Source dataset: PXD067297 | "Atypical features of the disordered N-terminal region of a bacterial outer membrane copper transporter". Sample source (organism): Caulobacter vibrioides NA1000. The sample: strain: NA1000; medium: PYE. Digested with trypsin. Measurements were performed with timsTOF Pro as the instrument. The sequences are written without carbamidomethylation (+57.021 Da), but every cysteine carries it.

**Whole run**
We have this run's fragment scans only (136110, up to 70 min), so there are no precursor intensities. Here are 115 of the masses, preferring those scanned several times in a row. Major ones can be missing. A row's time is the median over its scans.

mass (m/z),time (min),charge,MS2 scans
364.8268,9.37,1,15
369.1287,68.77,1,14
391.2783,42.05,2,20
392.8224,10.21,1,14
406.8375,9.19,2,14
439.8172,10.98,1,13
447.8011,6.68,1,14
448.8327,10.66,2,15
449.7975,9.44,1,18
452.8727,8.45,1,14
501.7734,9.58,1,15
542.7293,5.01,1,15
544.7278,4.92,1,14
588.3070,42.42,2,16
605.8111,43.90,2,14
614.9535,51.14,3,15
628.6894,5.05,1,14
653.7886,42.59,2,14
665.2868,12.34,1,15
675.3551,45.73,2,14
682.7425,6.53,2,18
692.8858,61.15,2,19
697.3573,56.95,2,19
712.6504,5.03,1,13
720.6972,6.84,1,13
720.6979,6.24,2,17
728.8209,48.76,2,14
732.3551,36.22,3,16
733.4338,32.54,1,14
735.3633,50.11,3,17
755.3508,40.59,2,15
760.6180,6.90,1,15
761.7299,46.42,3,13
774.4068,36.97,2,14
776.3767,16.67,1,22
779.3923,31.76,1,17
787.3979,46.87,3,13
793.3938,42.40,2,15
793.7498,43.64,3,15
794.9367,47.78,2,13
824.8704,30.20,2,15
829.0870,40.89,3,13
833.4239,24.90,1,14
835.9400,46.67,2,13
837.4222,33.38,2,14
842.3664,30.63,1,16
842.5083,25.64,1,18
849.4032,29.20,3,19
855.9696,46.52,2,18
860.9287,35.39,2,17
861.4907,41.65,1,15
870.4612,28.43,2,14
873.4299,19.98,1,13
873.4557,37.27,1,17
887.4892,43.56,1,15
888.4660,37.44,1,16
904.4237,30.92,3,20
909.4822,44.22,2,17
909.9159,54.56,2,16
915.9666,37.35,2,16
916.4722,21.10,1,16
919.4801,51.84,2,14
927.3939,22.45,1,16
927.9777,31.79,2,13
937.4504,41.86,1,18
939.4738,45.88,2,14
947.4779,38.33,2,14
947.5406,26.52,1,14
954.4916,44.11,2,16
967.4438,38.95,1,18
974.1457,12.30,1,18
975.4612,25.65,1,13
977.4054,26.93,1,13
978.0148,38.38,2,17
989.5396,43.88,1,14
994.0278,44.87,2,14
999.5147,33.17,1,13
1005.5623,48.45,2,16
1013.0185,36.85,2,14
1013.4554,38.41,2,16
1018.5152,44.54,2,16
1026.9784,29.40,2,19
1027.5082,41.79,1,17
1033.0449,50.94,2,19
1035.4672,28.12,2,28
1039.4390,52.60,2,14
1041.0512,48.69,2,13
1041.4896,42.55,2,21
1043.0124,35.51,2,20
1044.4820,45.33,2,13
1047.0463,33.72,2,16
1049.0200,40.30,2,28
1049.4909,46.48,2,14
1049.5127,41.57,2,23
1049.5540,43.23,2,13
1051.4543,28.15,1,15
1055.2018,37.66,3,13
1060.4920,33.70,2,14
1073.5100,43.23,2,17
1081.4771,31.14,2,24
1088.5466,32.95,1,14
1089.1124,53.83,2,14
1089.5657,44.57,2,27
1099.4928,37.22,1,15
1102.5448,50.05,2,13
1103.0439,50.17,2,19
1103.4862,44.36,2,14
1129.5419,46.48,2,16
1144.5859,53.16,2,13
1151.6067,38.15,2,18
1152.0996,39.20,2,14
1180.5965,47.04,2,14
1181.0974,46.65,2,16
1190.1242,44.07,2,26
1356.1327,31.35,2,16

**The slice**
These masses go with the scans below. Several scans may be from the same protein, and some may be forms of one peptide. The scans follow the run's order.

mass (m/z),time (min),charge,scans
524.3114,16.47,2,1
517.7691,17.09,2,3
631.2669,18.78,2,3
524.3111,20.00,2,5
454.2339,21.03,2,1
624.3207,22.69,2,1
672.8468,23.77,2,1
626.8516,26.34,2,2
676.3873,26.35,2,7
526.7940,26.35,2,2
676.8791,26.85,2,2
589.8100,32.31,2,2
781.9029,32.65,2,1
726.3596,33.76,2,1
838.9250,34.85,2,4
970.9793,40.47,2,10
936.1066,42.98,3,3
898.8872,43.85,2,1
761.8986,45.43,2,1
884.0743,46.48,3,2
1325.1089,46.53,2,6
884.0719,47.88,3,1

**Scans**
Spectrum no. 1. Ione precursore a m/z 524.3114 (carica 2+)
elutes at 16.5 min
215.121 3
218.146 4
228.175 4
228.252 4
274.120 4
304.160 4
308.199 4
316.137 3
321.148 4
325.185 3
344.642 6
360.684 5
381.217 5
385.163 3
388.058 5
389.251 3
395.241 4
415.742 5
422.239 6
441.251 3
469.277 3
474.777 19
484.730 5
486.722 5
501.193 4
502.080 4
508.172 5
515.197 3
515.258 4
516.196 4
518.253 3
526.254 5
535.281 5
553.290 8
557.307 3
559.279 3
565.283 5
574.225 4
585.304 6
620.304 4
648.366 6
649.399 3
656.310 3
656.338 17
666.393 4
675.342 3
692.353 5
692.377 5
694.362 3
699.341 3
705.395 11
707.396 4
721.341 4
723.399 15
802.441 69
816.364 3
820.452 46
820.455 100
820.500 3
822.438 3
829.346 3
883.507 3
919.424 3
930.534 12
Ion assignments: 218.15 [y2+], 381.22 [y3+], 553.29 [y5+], 666.39 [y6+], 723.40 [y7+], 820.46 [y8+], 474.78 [y9++], 228.18 [b2+], 415.74 [b8++], 535.28 [y5-H2O+], 648.37 [y6-H2O+], 325.19 [y6-NH3++], 705.40 [y7-H2O+], 802.44 [y8-H2O+], 930.53 [y9-H2O+], 308.20 [b3-NH3+], 649.40 [b7-H2O+], 883.51 [b9-H2O+]
What it could be:
* VKPGLTAYAK (99%)

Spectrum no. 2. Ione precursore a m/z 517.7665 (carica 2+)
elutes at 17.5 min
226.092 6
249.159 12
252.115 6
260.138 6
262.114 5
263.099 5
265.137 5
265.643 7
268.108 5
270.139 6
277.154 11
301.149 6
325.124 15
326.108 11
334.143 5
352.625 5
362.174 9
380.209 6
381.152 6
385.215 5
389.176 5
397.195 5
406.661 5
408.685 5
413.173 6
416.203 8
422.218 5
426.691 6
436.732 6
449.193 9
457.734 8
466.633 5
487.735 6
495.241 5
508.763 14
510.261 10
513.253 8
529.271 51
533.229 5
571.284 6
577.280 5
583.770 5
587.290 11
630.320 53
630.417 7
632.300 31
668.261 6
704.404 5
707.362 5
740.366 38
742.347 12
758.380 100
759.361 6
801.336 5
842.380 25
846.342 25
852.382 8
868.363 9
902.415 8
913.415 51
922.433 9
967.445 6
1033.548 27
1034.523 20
Ion assignments: 529.27 [y4+], 265.14 [y4++], 630.32 [y5+], 758.38 [y6+], 277.15 [b2+], 740.37 [y6-H2O+], 249.16 [a2+], 508.76 [precursor-H2O++], 1034.52 [precursor+]
What it could be:
* YIQTPQER (40%)

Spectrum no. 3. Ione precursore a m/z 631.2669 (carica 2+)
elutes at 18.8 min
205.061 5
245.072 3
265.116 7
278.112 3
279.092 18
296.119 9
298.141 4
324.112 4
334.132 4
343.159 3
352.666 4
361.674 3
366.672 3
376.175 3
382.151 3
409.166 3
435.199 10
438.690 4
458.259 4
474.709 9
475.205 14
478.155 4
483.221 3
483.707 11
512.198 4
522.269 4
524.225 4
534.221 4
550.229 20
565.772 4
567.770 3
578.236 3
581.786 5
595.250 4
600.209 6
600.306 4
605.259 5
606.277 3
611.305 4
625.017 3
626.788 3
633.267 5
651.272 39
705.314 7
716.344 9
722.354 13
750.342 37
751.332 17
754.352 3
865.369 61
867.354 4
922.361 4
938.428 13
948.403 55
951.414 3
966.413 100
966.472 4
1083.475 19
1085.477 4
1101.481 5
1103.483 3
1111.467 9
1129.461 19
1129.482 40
Ion assignments: 296.12 [y2+], 512.20 [y4+], 435.20 [b3+], 550.23 [b4+], 651.27 [b5+], 750.34 [b6+], 865.37 [b7+], 966.41 [b8+], 483.71 [b8++], 1129.48 [b9+], 278.11 [y2-H2O+], 633.27 [b5-H2O+], 366.67 [b6-H2O++], 948.40 [b8-H2O+], 474.71 [b8-H2O++], 475.21 [b8-NH3++], 1111.47 [b9-H2O+], 1101.48 [a9+], 265.12 [internal TY]
What it could be:
* RYDDTVDTYN (99%)

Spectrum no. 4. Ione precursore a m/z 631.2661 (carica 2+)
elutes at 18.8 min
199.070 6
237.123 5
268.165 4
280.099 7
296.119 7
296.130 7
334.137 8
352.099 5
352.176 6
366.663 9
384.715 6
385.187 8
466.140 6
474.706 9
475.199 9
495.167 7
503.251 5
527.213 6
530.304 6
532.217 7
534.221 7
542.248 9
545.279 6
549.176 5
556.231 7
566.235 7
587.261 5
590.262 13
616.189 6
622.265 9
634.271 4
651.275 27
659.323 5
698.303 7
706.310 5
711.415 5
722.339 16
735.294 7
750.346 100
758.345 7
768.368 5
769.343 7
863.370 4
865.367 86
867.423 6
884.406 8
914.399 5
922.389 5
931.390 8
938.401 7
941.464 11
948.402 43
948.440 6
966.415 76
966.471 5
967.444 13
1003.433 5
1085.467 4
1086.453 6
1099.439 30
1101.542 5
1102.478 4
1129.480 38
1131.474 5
The same precursor as scan 3 and at about the same time. Recurring here: that scan's b5+, b6+, b7+, b8+, b9+ and y2+.
Ion assignments: 296.12 [y2+], 651.28 [b5+], 750.35 [b6+], 865.37 [b7+], 966.42 [b8+], 1129.48 [b9+], 495.17 [y4-NH3+], 532.22 [b4-H2O+], 366.66 [b6-H2O++], 948.40 [b8-H2O+], 474.71 [b8-H2O++], 475.20 [b8-NH3++], 556.23 [b9-H2O++], 622.27 [precursor-H2O++]
What it could be:
* RYDDTVDTYN (98%)

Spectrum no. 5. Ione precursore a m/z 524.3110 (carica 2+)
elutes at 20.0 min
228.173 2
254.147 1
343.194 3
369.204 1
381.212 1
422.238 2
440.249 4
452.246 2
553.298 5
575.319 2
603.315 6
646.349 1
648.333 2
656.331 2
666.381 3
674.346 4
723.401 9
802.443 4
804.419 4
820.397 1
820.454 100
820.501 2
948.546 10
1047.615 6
Same precursor as scan 1, but 4 min later. Shared peaks include scan 1's b2+, y3+, y5+, y6+, y7+ and y8+.
Ion assignments: 381.21 [y3+], 452.25 [y4+], 553.30 [y5+], 666.38 [y6+], 723.40 [y7+], 820.45 [y8+], 948.55 [y9+], 228.17 [b2+], 802.44 [y8-H2O+], 1047.62 [precursor+], 343.19 [internal GLTA], 440.25 [internal PGLTA], 603.32 [internal PGLTAY]
What it could be:
* VKPGLTAYAK (99%)

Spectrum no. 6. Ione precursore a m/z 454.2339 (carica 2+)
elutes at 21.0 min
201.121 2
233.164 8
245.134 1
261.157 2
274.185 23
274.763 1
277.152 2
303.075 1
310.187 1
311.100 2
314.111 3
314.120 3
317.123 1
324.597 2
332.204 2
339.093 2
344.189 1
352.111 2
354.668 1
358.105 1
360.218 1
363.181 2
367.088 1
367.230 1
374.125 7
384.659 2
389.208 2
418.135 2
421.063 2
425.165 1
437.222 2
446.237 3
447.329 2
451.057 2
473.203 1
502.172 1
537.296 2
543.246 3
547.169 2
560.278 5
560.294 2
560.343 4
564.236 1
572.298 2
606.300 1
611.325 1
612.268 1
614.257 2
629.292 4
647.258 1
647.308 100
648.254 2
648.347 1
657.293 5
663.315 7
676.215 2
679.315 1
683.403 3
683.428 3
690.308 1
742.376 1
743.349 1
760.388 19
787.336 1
Ion assignments: 274.19 [y2+], 389.21 [y3+], 446.24 [y4+], 560.28 [y5+], 647.31 [y6+], 760.39 [y7+], 261.16 [b2+], 543.25 [y5-NH3+], 629.29 [y6-H2O+], 742.38 [y7-H2O+], 743.35 [y7-NH3+], 233.16 [a2+], 201.12 [internal LS], 374.13 [internal SNGD]
What it could be:
* FLSNGDVR (99%)

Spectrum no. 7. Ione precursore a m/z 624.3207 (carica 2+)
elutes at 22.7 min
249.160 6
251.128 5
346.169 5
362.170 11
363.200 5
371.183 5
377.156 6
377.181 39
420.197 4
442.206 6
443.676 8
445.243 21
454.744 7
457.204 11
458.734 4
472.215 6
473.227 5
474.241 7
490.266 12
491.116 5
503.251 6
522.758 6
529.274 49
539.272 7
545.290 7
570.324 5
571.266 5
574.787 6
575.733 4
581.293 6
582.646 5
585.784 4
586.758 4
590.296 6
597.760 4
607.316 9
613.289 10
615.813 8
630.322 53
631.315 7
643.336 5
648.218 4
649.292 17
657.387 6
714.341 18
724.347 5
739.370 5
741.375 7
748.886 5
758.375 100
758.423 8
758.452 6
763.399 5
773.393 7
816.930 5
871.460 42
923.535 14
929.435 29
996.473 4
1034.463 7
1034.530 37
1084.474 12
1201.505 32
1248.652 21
Ion assignments: 529.27 [y4+], 630.32 [y5+], 758.38 [y6+], 871.46 [y7+], 1034.53 [y8+], 574.79 [y9++], 377.18 [b3+], 490.27 [b4+], 613.29 [y5-NH3+], 371.18 [y6-NH3++], 615.81 [precursor-NH3++]
What it could be:
* VNYIQTPQER (99%)

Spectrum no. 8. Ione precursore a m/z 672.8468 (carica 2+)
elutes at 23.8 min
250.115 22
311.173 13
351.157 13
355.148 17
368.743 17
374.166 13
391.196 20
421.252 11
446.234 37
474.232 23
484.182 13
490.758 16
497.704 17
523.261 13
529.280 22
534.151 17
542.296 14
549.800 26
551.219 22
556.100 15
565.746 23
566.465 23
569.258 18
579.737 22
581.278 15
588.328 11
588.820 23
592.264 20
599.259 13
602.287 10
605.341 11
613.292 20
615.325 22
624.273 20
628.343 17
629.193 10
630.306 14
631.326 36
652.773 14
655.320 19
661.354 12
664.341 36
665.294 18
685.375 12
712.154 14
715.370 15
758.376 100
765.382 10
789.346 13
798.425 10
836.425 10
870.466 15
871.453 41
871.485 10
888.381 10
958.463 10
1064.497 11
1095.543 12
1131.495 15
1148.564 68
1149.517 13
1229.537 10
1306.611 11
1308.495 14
Compared with scan 7, this peptide measures about 97.05 Da heavier. Shared peaks include that scan's y4+, y6+ and y7+. Shifted by that mass: scan 7's b3+ to 474.23 (b4+ here).
Ion assignments: 529.28 [y4+], 758.38 [y6+], 871.45 [y7+], 1148.56 [y9+], 311.17 [b3+], 474.23 [b4+], 715.37 [b6+], 613.29 [y5-NH3+], 615.33 [y10-H2O++], 798.43 [b7-H2O+], 664.34 [precursor-NH3++], 391.20 [internal NYI]
What it could be:
* PVNYIQTPQER (99%)

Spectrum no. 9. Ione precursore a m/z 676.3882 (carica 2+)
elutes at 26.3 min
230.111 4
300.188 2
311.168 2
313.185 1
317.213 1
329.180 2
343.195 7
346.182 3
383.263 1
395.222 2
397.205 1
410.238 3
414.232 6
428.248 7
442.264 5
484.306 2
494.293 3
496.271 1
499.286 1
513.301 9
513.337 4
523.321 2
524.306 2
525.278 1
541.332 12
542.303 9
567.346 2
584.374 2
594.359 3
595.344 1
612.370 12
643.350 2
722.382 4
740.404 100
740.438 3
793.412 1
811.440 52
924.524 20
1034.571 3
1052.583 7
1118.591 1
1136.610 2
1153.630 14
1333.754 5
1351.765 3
Ion assignments: 346.18 [y3+], 542.30 [y5+], 643.35 [y6+], 740.40 [y7+], 811.44 [y8+], 924.52 [y9+], 1052.58 [y10+], 1153.63 [y11+], 300.19 [b3+], 428.25 [b4+], 541.33 [b5+], 612.37 [b6+], 525.28 [y5-NH3+], 1034.57 [y10-H2O+], 1136.61 [y11-NH3+], 410.24 [b4-H2O+], 523.32 [b5-H2O+], 524.31 [b5-NH3+], 594.36 [b6-H2O+], 595.34 [b6-NH3+], 513.34 [a5+], 584.37 [a6+], 1351.77 [precursor+], 230.11 [internal TQ], 311.17 [internal VTQ-H2O], 313.19 [internal QLA], 329.18 [internal VTQ], 343.20 [internal TQL], 414.23 [internal TQLA], 442.26 [internal VTQL]
What it could be:
* VVTQLAPTPVGNR (99%)

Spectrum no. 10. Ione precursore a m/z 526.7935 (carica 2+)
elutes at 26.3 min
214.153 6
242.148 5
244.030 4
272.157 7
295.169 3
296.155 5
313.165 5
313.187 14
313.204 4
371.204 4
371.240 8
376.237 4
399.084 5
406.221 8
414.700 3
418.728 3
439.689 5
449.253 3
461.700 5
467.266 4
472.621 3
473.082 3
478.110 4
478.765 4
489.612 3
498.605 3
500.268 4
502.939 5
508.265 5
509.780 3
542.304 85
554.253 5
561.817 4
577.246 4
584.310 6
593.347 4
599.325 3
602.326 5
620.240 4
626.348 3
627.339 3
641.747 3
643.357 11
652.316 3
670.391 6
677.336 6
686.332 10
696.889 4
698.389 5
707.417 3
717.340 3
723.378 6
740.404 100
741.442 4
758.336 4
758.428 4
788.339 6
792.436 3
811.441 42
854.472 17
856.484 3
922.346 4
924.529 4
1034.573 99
Relative to scan 9, this peptide measures about 299.19 Da lighter. Recurring here: that scan's y5+, y6+, y7+, y8+ and y9+. Moved by the same mass: that scan's b5+ to 242.15 (b2+ here), b6+ to 313.19 (b3+ here).
Ion assignments: 542.30 [y5+], 643.36 [y6+], 740.40 [y7+], 811.44 [y8+], 406.22 [y8++], 924.53 [y9+], 242.15 [b2+], 313.19 [b3+], 707.42 [b7+], 723.38 [y7-NH3+], 296.16 [b3-NH3+], 214.15 [a2+]
What it could be:
* QLAPTPVGNR (99%)

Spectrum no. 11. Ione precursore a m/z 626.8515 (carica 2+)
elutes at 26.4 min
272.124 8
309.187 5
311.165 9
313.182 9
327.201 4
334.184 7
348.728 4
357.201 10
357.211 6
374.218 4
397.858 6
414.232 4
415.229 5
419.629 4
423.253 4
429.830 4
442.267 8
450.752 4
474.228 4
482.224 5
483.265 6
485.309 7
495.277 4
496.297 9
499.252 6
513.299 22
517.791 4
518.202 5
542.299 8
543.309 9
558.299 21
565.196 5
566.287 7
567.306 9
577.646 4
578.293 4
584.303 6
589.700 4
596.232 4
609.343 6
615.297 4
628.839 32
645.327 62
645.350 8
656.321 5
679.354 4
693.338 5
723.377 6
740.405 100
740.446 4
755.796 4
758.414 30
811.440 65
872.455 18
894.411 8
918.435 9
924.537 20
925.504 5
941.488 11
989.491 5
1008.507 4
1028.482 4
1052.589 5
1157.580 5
Compared with scan 9, this peptide measures about 99.07 Da lighter. The peaks in common include that scan's y5+, y7+, y8+, y9+ and y10+. Shifted by that mass: that scan's b5+ to 442.27 (b4+ here), b6+ to 513.30 (b5+ here).
Ion assignments: 542.30 [y5+], 740.41 [y7+], 811.44 [y8+], 924.54 [y9+], 1052.59 [y10+], 442.27 [b4+], 513.30 [b5+], 723.38 [y7-NH3+], 517.79 [y10-H2O++], 311.17 [b3-H2O+], 485.31 [a5+], 414.23 [internal TQLA]
What it could be:
* VTQLAPTPVGNR (85%)

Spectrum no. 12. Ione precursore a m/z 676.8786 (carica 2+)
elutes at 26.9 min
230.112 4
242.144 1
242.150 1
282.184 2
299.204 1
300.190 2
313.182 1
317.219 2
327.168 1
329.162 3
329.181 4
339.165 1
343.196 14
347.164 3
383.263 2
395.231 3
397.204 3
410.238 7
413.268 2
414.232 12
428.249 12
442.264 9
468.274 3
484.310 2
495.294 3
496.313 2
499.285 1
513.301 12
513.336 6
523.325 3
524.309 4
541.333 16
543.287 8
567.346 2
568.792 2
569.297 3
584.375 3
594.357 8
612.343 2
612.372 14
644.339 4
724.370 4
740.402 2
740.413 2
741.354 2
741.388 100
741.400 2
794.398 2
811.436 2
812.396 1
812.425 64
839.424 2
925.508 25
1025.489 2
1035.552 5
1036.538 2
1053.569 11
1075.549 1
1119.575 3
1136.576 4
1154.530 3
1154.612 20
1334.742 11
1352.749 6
Relative to scan 9, this peptide measures about 0.98 Da heavier. Recurring here: that scan's b3+, b4+, b5+ and b6+. Shifted by that mass: that scan's y3+ to 347.16, y5+ to 543.29, y6+ to 644.34, y7+ to 741.39, y8+ to 812.43.
Ion assignments: 347.16 [y3+], 543.29 [y5+], 644.34 [y6+], 741.39 [y7+], 812.43 [y8+], 925.51 [y9+], 1053.57 [y10+], 1154.61 [y11+], 300.19 [b3+], 428.25 [b4+], 541.33 [b5+], 612.37 [b6+], 1035.55 [y10-H2O+], 1036.54 [y10-NH3+], 569.30 [y11-NH3++], 282.18 [b3-H2O+], 410.24 [b4-H2O+], 523.33 [b5-H2O+], 524.31 [b5-NH3+], 594.36 [b6-H2O+], 513.34 [a5+], 584.38 [a6+], 1352.75 [precursor+], 230.11 [internal TQ], 242.15 [internal QL], 329.18 [internal VTQ], 343.20 [internal TQL], 395.23 [internal PTPV], 414.23 [internal TQLA], 442.26 [internal VTQL]
What it could be:
* VVTQLAPTPVGN(deam)R (95%)

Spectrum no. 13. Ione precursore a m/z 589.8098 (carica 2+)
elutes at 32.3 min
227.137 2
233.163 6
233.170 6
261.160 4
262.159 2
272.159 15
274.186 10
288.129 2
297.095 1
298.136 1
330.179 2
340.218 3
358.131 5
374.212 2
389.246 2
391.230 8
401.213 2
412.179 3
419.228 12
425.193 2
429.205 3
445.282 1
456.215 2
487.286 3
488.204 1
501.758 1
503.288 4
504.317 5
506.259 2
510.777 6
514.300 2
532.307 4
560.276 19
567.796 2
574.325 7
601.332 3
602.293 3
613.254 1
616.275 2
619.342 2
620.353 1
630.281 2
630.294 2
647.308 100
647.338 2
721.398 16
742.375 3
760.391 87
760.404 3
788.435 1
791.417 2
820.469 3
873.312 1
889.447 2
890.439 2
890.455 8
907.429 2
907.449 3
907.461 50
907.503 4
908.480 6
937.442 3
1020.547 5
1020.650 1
Relative to scan 6, the neutral mass is about 271.15 Da heavier. Shared peaks include that scan's y2+, y5+, y6+ and y7+. Shifted by that mass: that scan's b2+ to 532.31 (b5+ here).
Ion assignments: 274.19 [y2+], 560.28 [y5+], 647.31 [y6+], 760.39 [y7+], 907.46 [y8+], 1020.55 [y9+], 510.78 [y9++], 272.16 [b3+], 419.23 [b4+], 532.31 [b5+], 619.34 [b6+], 429.21 [y4-NH3+], 630.28 [y6-NH3+], 742.38 [y7-H2O+], 889.45 [y8-H2O+], 890.44 [y8-NH3+], 401.21 [b4-H2O+], 514.30 [b5-H2O+], 601.33 [b6-H2O+], 391.23 [a4+], 504.32 [a5+], 233.16 [internal LF-CO], 261.16 [internal LF], 445.28 [internal ALFL]
What it could be:
* SALFLSNGDVR (99%)

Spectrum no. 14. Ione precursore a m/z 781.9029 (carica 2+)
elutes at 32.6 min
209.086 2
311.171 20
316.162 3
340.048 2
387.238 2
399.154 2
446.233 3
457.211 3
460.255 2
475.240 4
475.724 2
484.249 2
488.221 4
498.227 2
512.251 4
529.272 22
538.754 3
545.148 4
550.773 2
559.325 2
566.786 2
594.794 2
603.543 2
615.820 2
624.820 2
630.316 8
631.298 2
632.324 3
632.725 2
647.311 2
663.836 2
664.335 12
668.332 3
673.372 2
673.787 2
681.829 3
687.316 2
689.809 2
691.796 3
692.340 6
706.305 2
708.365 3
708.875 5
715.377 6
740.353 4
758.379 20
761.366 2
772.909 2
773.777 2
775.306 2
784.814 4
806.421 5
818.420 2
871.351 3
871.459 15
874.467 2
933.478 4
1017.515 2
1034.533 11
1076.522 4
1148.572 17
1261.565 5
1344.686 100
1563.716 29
Compared with scan 8, this peptide measures about 218.11 Da heavier. The peaks in common include that scan's y6+, y7+ and y9+. Shifted by that mass: that scan's b3+ to 529.27 (b5+ here), b4+ to 692.34 (b6+ here), b6+ to 933.48 (b8+ here).
Ion assignments: 630.32 [y5+], 758.38 [y6+], 871.46 [y7+], 1148.57 [y9+], 1344.69 [y11+], 708.37 [y12++], 316.16 [b3+], 529.27 [b5+], 692.34 [b6+], 933.48 [b8+], 1034.53 [b9+], 615.82 [y10-NH3++], 663.84 [y11-H2O++], 664.34 [y11-NH3++], 512.25 [b5-NH3+], 1017.52 [b9-NH3+], 772.91 [precursor-H2O++], 311.17 [internal PVN], 715.38 [internal PVNYIQ]
What it could be:
* FAPVNYIQTPQER (99%)

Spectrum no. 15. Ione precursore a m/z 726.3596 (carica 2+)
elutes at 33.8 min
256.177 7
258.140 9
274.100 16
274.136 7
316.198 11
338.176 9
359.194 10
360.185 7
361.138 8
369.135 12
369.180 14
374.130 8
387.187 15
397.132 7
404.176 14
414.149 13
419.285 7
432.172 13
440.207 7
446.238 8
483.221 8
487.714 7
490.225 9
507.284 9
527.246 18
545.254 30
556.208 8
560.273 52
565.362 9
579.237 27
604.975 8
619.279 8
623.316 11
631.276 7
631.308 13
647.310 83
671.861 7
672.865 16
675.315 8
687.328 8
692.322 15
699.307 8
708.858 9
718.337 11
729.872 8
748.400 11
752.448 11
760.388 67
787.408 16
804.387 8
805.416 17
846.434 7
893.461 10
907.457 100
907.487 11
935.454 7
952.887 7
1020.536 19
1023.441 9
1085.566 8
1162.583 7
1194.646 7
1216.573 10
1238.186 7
Compared with scan 13, the neutral mass is about 273.10 Da heavier. Recurring here: that scan's y5+, y6+, y7+, y8+ and y9+. Moved by the same mass: that scan's b3+ to 545.25 (b6+ here), b4+ to 692.32 (b7+ here), b5+ to 805.42 (b8+ here).
Ion assignments: 446.24 [y4+], 560.27 [y5+], 647.31 [y6+], 760.39 [y7+], 907.46 [y8+], 1020.54 [y9+], 274.10 [b3+], 361.14 [b4+], 432.17 [b5+], 545.25 [b6+], 692.32 [b7+], 805.42 [b8+], 256.18 [y2-H2O+], 527.25 [b6-H2O+], 787.41 [b8-H2O+], 404.18 [a5+], 374.13 [internal SNGD], 387.19 [internal DSAL]
What it could be:
* SADSALFLSNGDVR (99%)

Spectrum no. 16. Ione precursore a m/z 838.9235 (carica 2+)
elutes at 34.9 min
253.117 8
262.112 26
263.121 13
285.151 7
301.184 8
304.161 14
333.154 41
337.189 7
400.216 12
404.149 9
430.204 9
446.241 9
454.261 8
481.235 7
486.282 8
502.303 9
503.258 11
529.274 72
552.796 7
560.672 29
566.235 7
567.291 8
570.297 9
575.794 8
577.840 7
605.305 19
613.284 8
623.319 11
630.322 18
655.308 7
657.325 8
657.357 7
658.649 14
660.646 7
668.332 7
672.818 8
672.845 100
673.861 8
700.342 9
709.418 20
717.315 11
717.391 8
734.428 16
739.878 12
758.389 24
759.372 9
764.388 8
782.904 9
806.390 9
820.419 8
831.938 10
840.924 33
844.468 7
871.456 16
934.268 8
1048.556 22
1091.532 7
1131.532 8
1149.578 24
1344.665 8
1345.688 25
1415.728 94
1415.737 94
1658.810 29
Relative to scan 14, this peptide measures about 114.04 Da heavier. Recurring here: that scan's y5+, y6+, y7+ and y11+. Moved by the same mass: that scan's b3+ to 430.20 (b4+ here), b6+ to 806.39 (b7+ here).
Ion assignments: 304.16 [y2+], 630.32 [y5+], 758.39 [y6+], 871.46 [y7+], 1344.67 [y11+], 672.85 [y11++], 1415.73 [y12+], 262.11 [b2+], 333.15 [b3+], 430.20 [b4+], 529.27 [b5+], 806.39 [b7+], 613.28 [y5-NH3+], 1131.53 [b10-NH3+]
What it could be:
* NFAPVNYIQTPQER (99%)

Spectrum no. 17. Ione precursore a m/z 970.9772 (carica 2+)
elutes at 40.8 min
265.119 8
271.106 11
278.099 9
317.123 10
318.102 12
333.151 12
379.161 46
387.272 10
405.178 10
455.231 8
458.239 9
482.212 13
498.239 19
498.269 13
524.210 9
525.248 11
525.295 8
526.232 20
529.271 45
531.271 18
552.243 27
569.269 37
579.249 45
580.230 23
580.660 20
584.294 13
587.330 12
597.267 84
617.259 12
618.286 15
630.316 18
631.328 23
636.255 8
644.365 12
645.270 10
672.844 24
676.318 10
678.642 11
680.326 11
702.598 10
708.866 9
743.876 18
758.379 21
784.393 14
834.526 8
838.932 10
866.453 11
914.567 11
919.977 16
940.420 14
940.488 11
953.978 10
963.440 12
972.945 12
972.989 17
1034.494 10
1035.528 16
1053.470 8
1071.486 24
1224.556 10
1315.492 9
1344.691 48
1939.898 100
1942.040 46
Against scan 16, the neutral mass is about 264.11 Da heavier. Recurring here: scan 16's y5+, y6+, y11+ and y11++. Shifted by that mass: scan 16's b2+ to 526.23 (b4+ here), b3+ to 597.27 (b5+ here).
Ion assignments: 529.27 [y4+], 630.32 [y5+], 758.38 [y6+], 1344.69 [y11+], 672.84 [y11++], 838.93 [y14++], 265.12 [b2+], 379.16 [b3+], 526.23 [b4+], 597.27 [b5+], 579.25 [b5-H2O+], 580.23 [b5-NH3+], 676.32 [b6-H2O+], 1053.47 [b9-NH3+], 569.27 [a5+]
What it could be:
* TYNFAPVNYIQTPQER (90%)

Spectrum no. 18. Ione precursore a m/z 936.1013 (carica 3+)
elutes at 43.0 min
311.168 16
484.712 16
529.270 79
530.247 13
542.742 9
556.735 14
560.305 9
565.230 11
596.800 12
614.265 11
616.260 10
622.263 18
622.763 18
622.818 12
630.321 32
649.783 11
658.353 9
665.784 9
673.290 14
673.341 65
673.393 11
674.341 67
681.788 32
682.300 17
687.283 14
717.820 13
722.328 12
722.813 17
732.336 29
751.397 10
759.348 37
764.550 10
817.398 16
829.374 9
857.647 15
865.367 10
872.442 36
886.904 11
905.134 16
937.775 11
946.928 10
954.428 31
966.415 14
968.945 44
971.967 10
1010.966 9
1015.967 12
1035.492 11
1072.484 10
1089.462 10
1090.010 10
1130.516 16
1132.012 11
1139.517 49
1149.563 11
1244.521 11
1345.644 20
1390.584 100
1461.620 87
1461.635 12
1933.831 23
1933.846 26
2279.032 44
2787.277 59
Ion assignments: 529.27 [y4+], 630.32 [y5+], 759.35 [y6+], 872.44 [y7+], 1035.49 [y8+], 1149.56 [y9+], 673.34 [y11++], 865.37 [b7+], 966.42 [b8+], 622.26 [b10++], 1390.58 [b11+], 1461.64 [b12+], 829.37 [b14++], 1139.52 [b19++], 732.34 [b6-H2O+], 556.74 [b9-NH3++], 687.28 [b11-NH3++], 722.81 [b12-NH3++], 1015.97 [b17-NH3++], 1130.52 [b19-H2O++], 311.17 [internal PVN], 622.76 [b10++ isotope]
What it could be:
* RYDDTVDTYNFAPVNYIQ(deam)TPQER (99%)

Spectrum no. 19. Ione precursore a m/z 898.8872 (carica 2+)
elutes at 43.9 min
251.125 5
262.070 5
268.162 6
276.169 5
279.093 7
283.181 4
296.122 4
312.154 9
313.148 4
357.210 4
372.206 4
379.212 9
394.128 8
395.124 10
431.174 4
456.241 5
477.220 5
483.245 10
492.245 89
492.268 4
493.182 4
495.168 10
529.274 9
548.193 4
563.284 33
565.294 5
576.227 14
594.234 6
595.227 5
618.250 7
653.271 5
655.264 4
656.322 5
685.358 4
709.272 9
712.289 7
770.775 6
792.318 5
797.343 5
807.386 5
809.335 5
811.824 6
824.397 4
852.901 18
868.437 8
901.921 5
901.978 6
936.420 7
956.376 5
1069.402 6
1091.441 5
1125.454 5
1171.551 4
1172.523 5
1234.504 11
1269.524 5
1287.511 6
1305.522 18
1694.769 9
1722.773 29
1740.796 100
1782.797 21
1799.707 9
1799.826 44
Ion assignments: 296.12 [y2+], 492.25 [y4+], 563.28 [y5+], 824.40 [y7+], 279.09 [b2+], 394.13 [b3+], 495.17 [b4+], 594.23 [b5+], 709.27 [b6+], 1234.50 [b10+], 1305.52 [b11+], 576.23 [b5-H2O+], 792.32 [b7-H2O+], 1069.40 [b9-H2O+], 1287.51 [b11-H2O+], 431.17 [internal DDTV]
What it could be:
* YDDTVDTYNFAPVNY (99%)

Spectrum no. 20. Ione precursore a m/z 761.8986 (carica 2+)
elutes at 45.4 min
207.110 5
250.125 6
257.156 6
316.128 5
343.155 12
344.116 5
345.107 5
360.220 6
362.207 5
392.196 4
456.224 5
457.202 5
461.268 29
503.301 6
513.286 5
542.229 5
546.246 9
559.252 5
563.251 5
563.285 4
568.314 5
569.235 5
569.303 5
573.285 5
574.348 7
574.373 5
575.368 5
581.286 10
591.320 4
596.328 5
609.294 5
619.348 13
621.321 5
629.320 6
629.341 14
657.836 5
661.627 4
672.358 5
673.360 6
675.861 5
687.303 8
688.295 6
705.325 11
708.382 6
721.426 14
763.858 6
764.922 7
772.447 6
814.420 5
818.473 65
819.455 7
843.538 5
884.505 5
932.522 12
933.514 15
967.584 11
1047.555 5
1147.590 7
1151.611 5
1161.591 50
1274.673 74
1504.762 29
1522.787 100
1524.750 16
Ion assignments: 360.22 [y4+], 461.27 [y5+], 574.35 [y6+], 721.43 [y7+], 818.47 [y8+], 932.52 [y9+], 1161.59 [y11+], 1274.67 [y12+], 362.21 [b3+], 705.33 [b6+], 629.32 [y12-NH3++], 687.30 [b6-H2O+], 688.30 [b6-NH3+], 1522.79 [precursor+], 457.20 [internal LDNN]
What it could be:
* FTLDNNPFLTAAAK (99%)

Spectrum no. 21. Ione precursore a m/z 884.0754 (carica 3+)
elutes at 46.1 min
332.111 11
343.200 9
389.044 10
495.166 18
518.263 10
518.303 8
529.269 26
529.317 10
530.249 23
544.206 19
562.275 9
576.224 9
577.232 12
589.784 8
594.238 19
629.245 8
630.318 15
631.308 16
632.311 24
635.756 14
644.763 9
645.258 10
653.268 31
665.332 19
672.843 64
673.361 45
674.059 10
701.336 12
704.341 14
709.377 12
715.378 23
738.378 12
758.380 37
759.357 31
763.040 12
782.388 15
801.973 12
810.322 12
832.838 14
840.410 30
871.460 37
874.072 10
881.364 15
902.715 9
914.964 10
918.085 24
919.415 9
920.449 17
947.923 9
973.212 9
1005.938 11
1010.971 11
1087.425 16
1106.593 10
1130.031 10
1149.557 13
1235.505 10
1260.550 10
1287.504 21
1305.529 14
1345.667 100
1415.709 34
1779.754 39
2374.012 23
Ion assignments: 529.27 [y4+], 630.32 [y5+], 758.38 [y6+], 871.46 [y7+], 672.84 [y11++], 1415.71 [y12+], 920.45 [y15++], 495.17 [b4+], 594.24 [b5+], 810.32 [b7+], 1087.43 [b9+], 1305.53 [b11+], 576.22 [b5-H2O+], 1287.50 [b11-H2O+], 715.38 [internal PVNYIQ], 577.23 [b5-H2O+ isotope]
What it could be:
* YDDTVDTYNFAPVNYIQTPQER via the M+1 peak (65%)
* YDDTVDTYNFAPVN(deam)YIQTPQER (20%)

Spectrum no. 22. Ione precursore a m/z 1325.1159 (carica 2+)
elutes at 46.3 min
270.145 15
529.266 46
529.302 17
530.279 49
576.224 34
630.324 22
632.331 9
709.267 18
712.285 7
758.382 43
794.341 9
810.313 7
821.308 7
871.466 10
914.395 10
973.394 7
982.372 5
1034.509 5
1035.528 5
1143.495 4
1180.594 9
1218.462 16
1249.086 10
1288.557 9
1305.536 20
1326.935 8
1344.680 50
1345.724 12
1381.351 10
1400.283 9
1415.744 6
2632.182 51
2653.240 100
Against scan 17, the neutral mass is about 708.28 Da heavier. The peaks in common include that scan's y4+, y5+, y6+ and y11+. Moved by the same mass: scan 17's b2+ to 973.39 (b8+ here), b5+ to 1305.54 (b11+ here).
Ion assignments: 529.27 [y4+], 630.32 [y5+], 758.38 [y6+], 871.47 [y7+], 1034.51 [y8+], 1344.68 [y11+], 1415.74 [y12+], 709.27 [b6+], 810.31 [b7+], 973.39 [b8+], 1305.54 [b11+], 576.22 [b5-H2O+]
What it could be:
* YDDTVDTYNFAPVNYIQTPQER (90%)

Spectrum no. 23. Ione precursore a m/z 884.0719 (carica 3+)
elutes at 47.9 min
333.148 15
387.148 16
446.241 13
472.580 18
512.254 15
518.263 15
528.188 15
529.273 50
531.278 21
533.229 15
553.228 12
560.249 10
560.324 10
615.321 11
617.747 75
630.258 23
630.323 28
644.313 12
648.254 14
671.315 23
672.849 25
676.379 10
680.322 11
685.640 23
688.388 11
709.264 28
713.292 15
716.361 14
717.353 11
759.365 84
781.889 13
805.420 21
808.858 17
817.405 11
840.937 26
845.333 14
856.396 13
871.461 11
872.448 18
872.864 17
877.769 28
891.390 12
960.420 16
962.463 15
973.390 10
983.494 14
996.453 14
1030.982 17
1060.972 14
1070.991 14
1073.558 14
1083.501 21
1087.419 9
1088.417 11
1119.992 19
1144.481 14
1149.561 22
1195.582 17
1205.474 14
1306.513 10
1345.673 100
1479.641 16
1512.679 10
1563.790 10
Against scan 22, this peptide measures about 0.98 Da heavier. The peaks in common include that scan's b6+, b8+, y4+ and y5+. Moved by the same mass: that scan's y6+ to 759.37, y7+ to 872.45, y11+ to 1345.67.
Ion assignments: 529.27 [y4+], 630.32 [y5+], 759.37 [y6+], 872.45 [y7+], 518.26 [y8++], 1149.56 [y9+], 1345.67 [y11+], 1563.79 [y13+], 709.26 [b6+], 973.39 [b8+], 1087.42 [b9+], 512.25 [y4-NH3+], 962.46 [y16-H2O++], 716.36 [internal PVNYIQ(deam)], 1088.42 [b9+ isotope]
What it could be:
* YDDTVDTYNFAPVNYIQ(deam)TPQER (90%)

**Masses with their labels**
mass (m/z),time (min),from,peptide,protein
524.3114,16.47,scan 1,VKPGLTAYAK,TonB-dependent receptor (A0A0H3CBS1)
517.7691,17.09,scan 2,YIQTPQER (only a guess),"TonB-dependent receptor (A0A0H3CBS1), if the peptide is right"
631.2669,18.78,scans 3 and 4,RYDDTVDTYN,TonB-dependent receptor (A0A0H3CBS1)
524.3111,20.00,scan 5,VKPGLTAYAK,TonB-dependent receptor (A0A0H3CBS1)
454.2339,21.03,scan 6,FLSNGDVR,TonB-dependent receptor (A0A0H3CBS1)
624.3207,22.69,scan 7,VNYIQTPQER,TonB-dependent receptor (A0A0H3CBS1)
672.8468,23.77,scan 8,PVNYIQTPQER,TonB-dependent receptor (A0A0H3CBS1)
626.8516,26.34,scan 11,VTQLAPTPVGNR,TonB-dependent receptor (A0A0H3CBS1)
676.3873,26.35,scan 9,VVTQLAPTPVGNR,TonB-dependent receptor (A0A0H3CBS1)
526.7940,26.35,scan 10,QLAPTPVGNR,TonB-dependent receptor (A0A0H3CBS1)
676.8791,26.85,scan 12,VVTQLAPTPVGN(deam)R,TonB-dependent receptor (A0A0H3CBS1)
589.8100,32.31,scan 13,SALFLSNGDVR,TonB-dependent receptor (A0A0H3CBS1)
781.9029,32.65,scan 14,FAPVNYIQTPQER,TonB-dependent receptor (A0A0H3CBS1)
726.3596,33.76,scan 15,SADSALFLSNGDVR,TonB-dependent receptor (A0A0H3CBS1)
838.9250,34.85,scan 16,NFAPVNYIQTPQER,TonB-dependent receptor (A0A0H3CBS1)
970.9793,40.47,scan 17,TYNFAPVNYIQTPQER,TonB-dependent receptor (A0A0H3CBS1)
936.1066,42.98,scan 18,RYDDTVDTYNFAPVNYIQ(deam)TPQER,TonB-dependent receptor (A0A0H3CBS1)
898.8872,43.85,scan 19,YDDTVDTYNFAPVNY,TonB-dependent receptor (A0A0H3CBS1)
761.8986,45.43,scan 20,FTLDNNPFLTAAAK,TonB-dependent receptor (A0A0H3CBS1)
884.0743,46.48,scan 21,YDDTVDTYNFAPVNYIQTPQER via the M+1 peak (uncertain),TonB-dependent receptor (A0A0H3CBS1)
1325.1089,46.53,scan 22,YDDTVDTYNFAPVNYIQTPQER,TonB-dependent receptor (A0A0H3CBS1)
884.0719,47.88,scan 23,YDDTVDTYNFAPVNYIQ(deam)TPQER,TonB-dependent receptor (A0A0H3CBS1)

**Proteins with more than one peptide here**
- Scans 1, 3, 4, 5, 6, 7, 8, 9, 10, 11, 12, 13, 14, 15, 16, 17, 18, 19, 20, 21, 22 and 23: 17 peptides of TonB-dependent receptor (CCNA_02910, A0A0H3CBS1). These scans cover residues 276-312, 323-332, 340-352 and 356-369 of its 979 residues. Scan 2 may belong here too.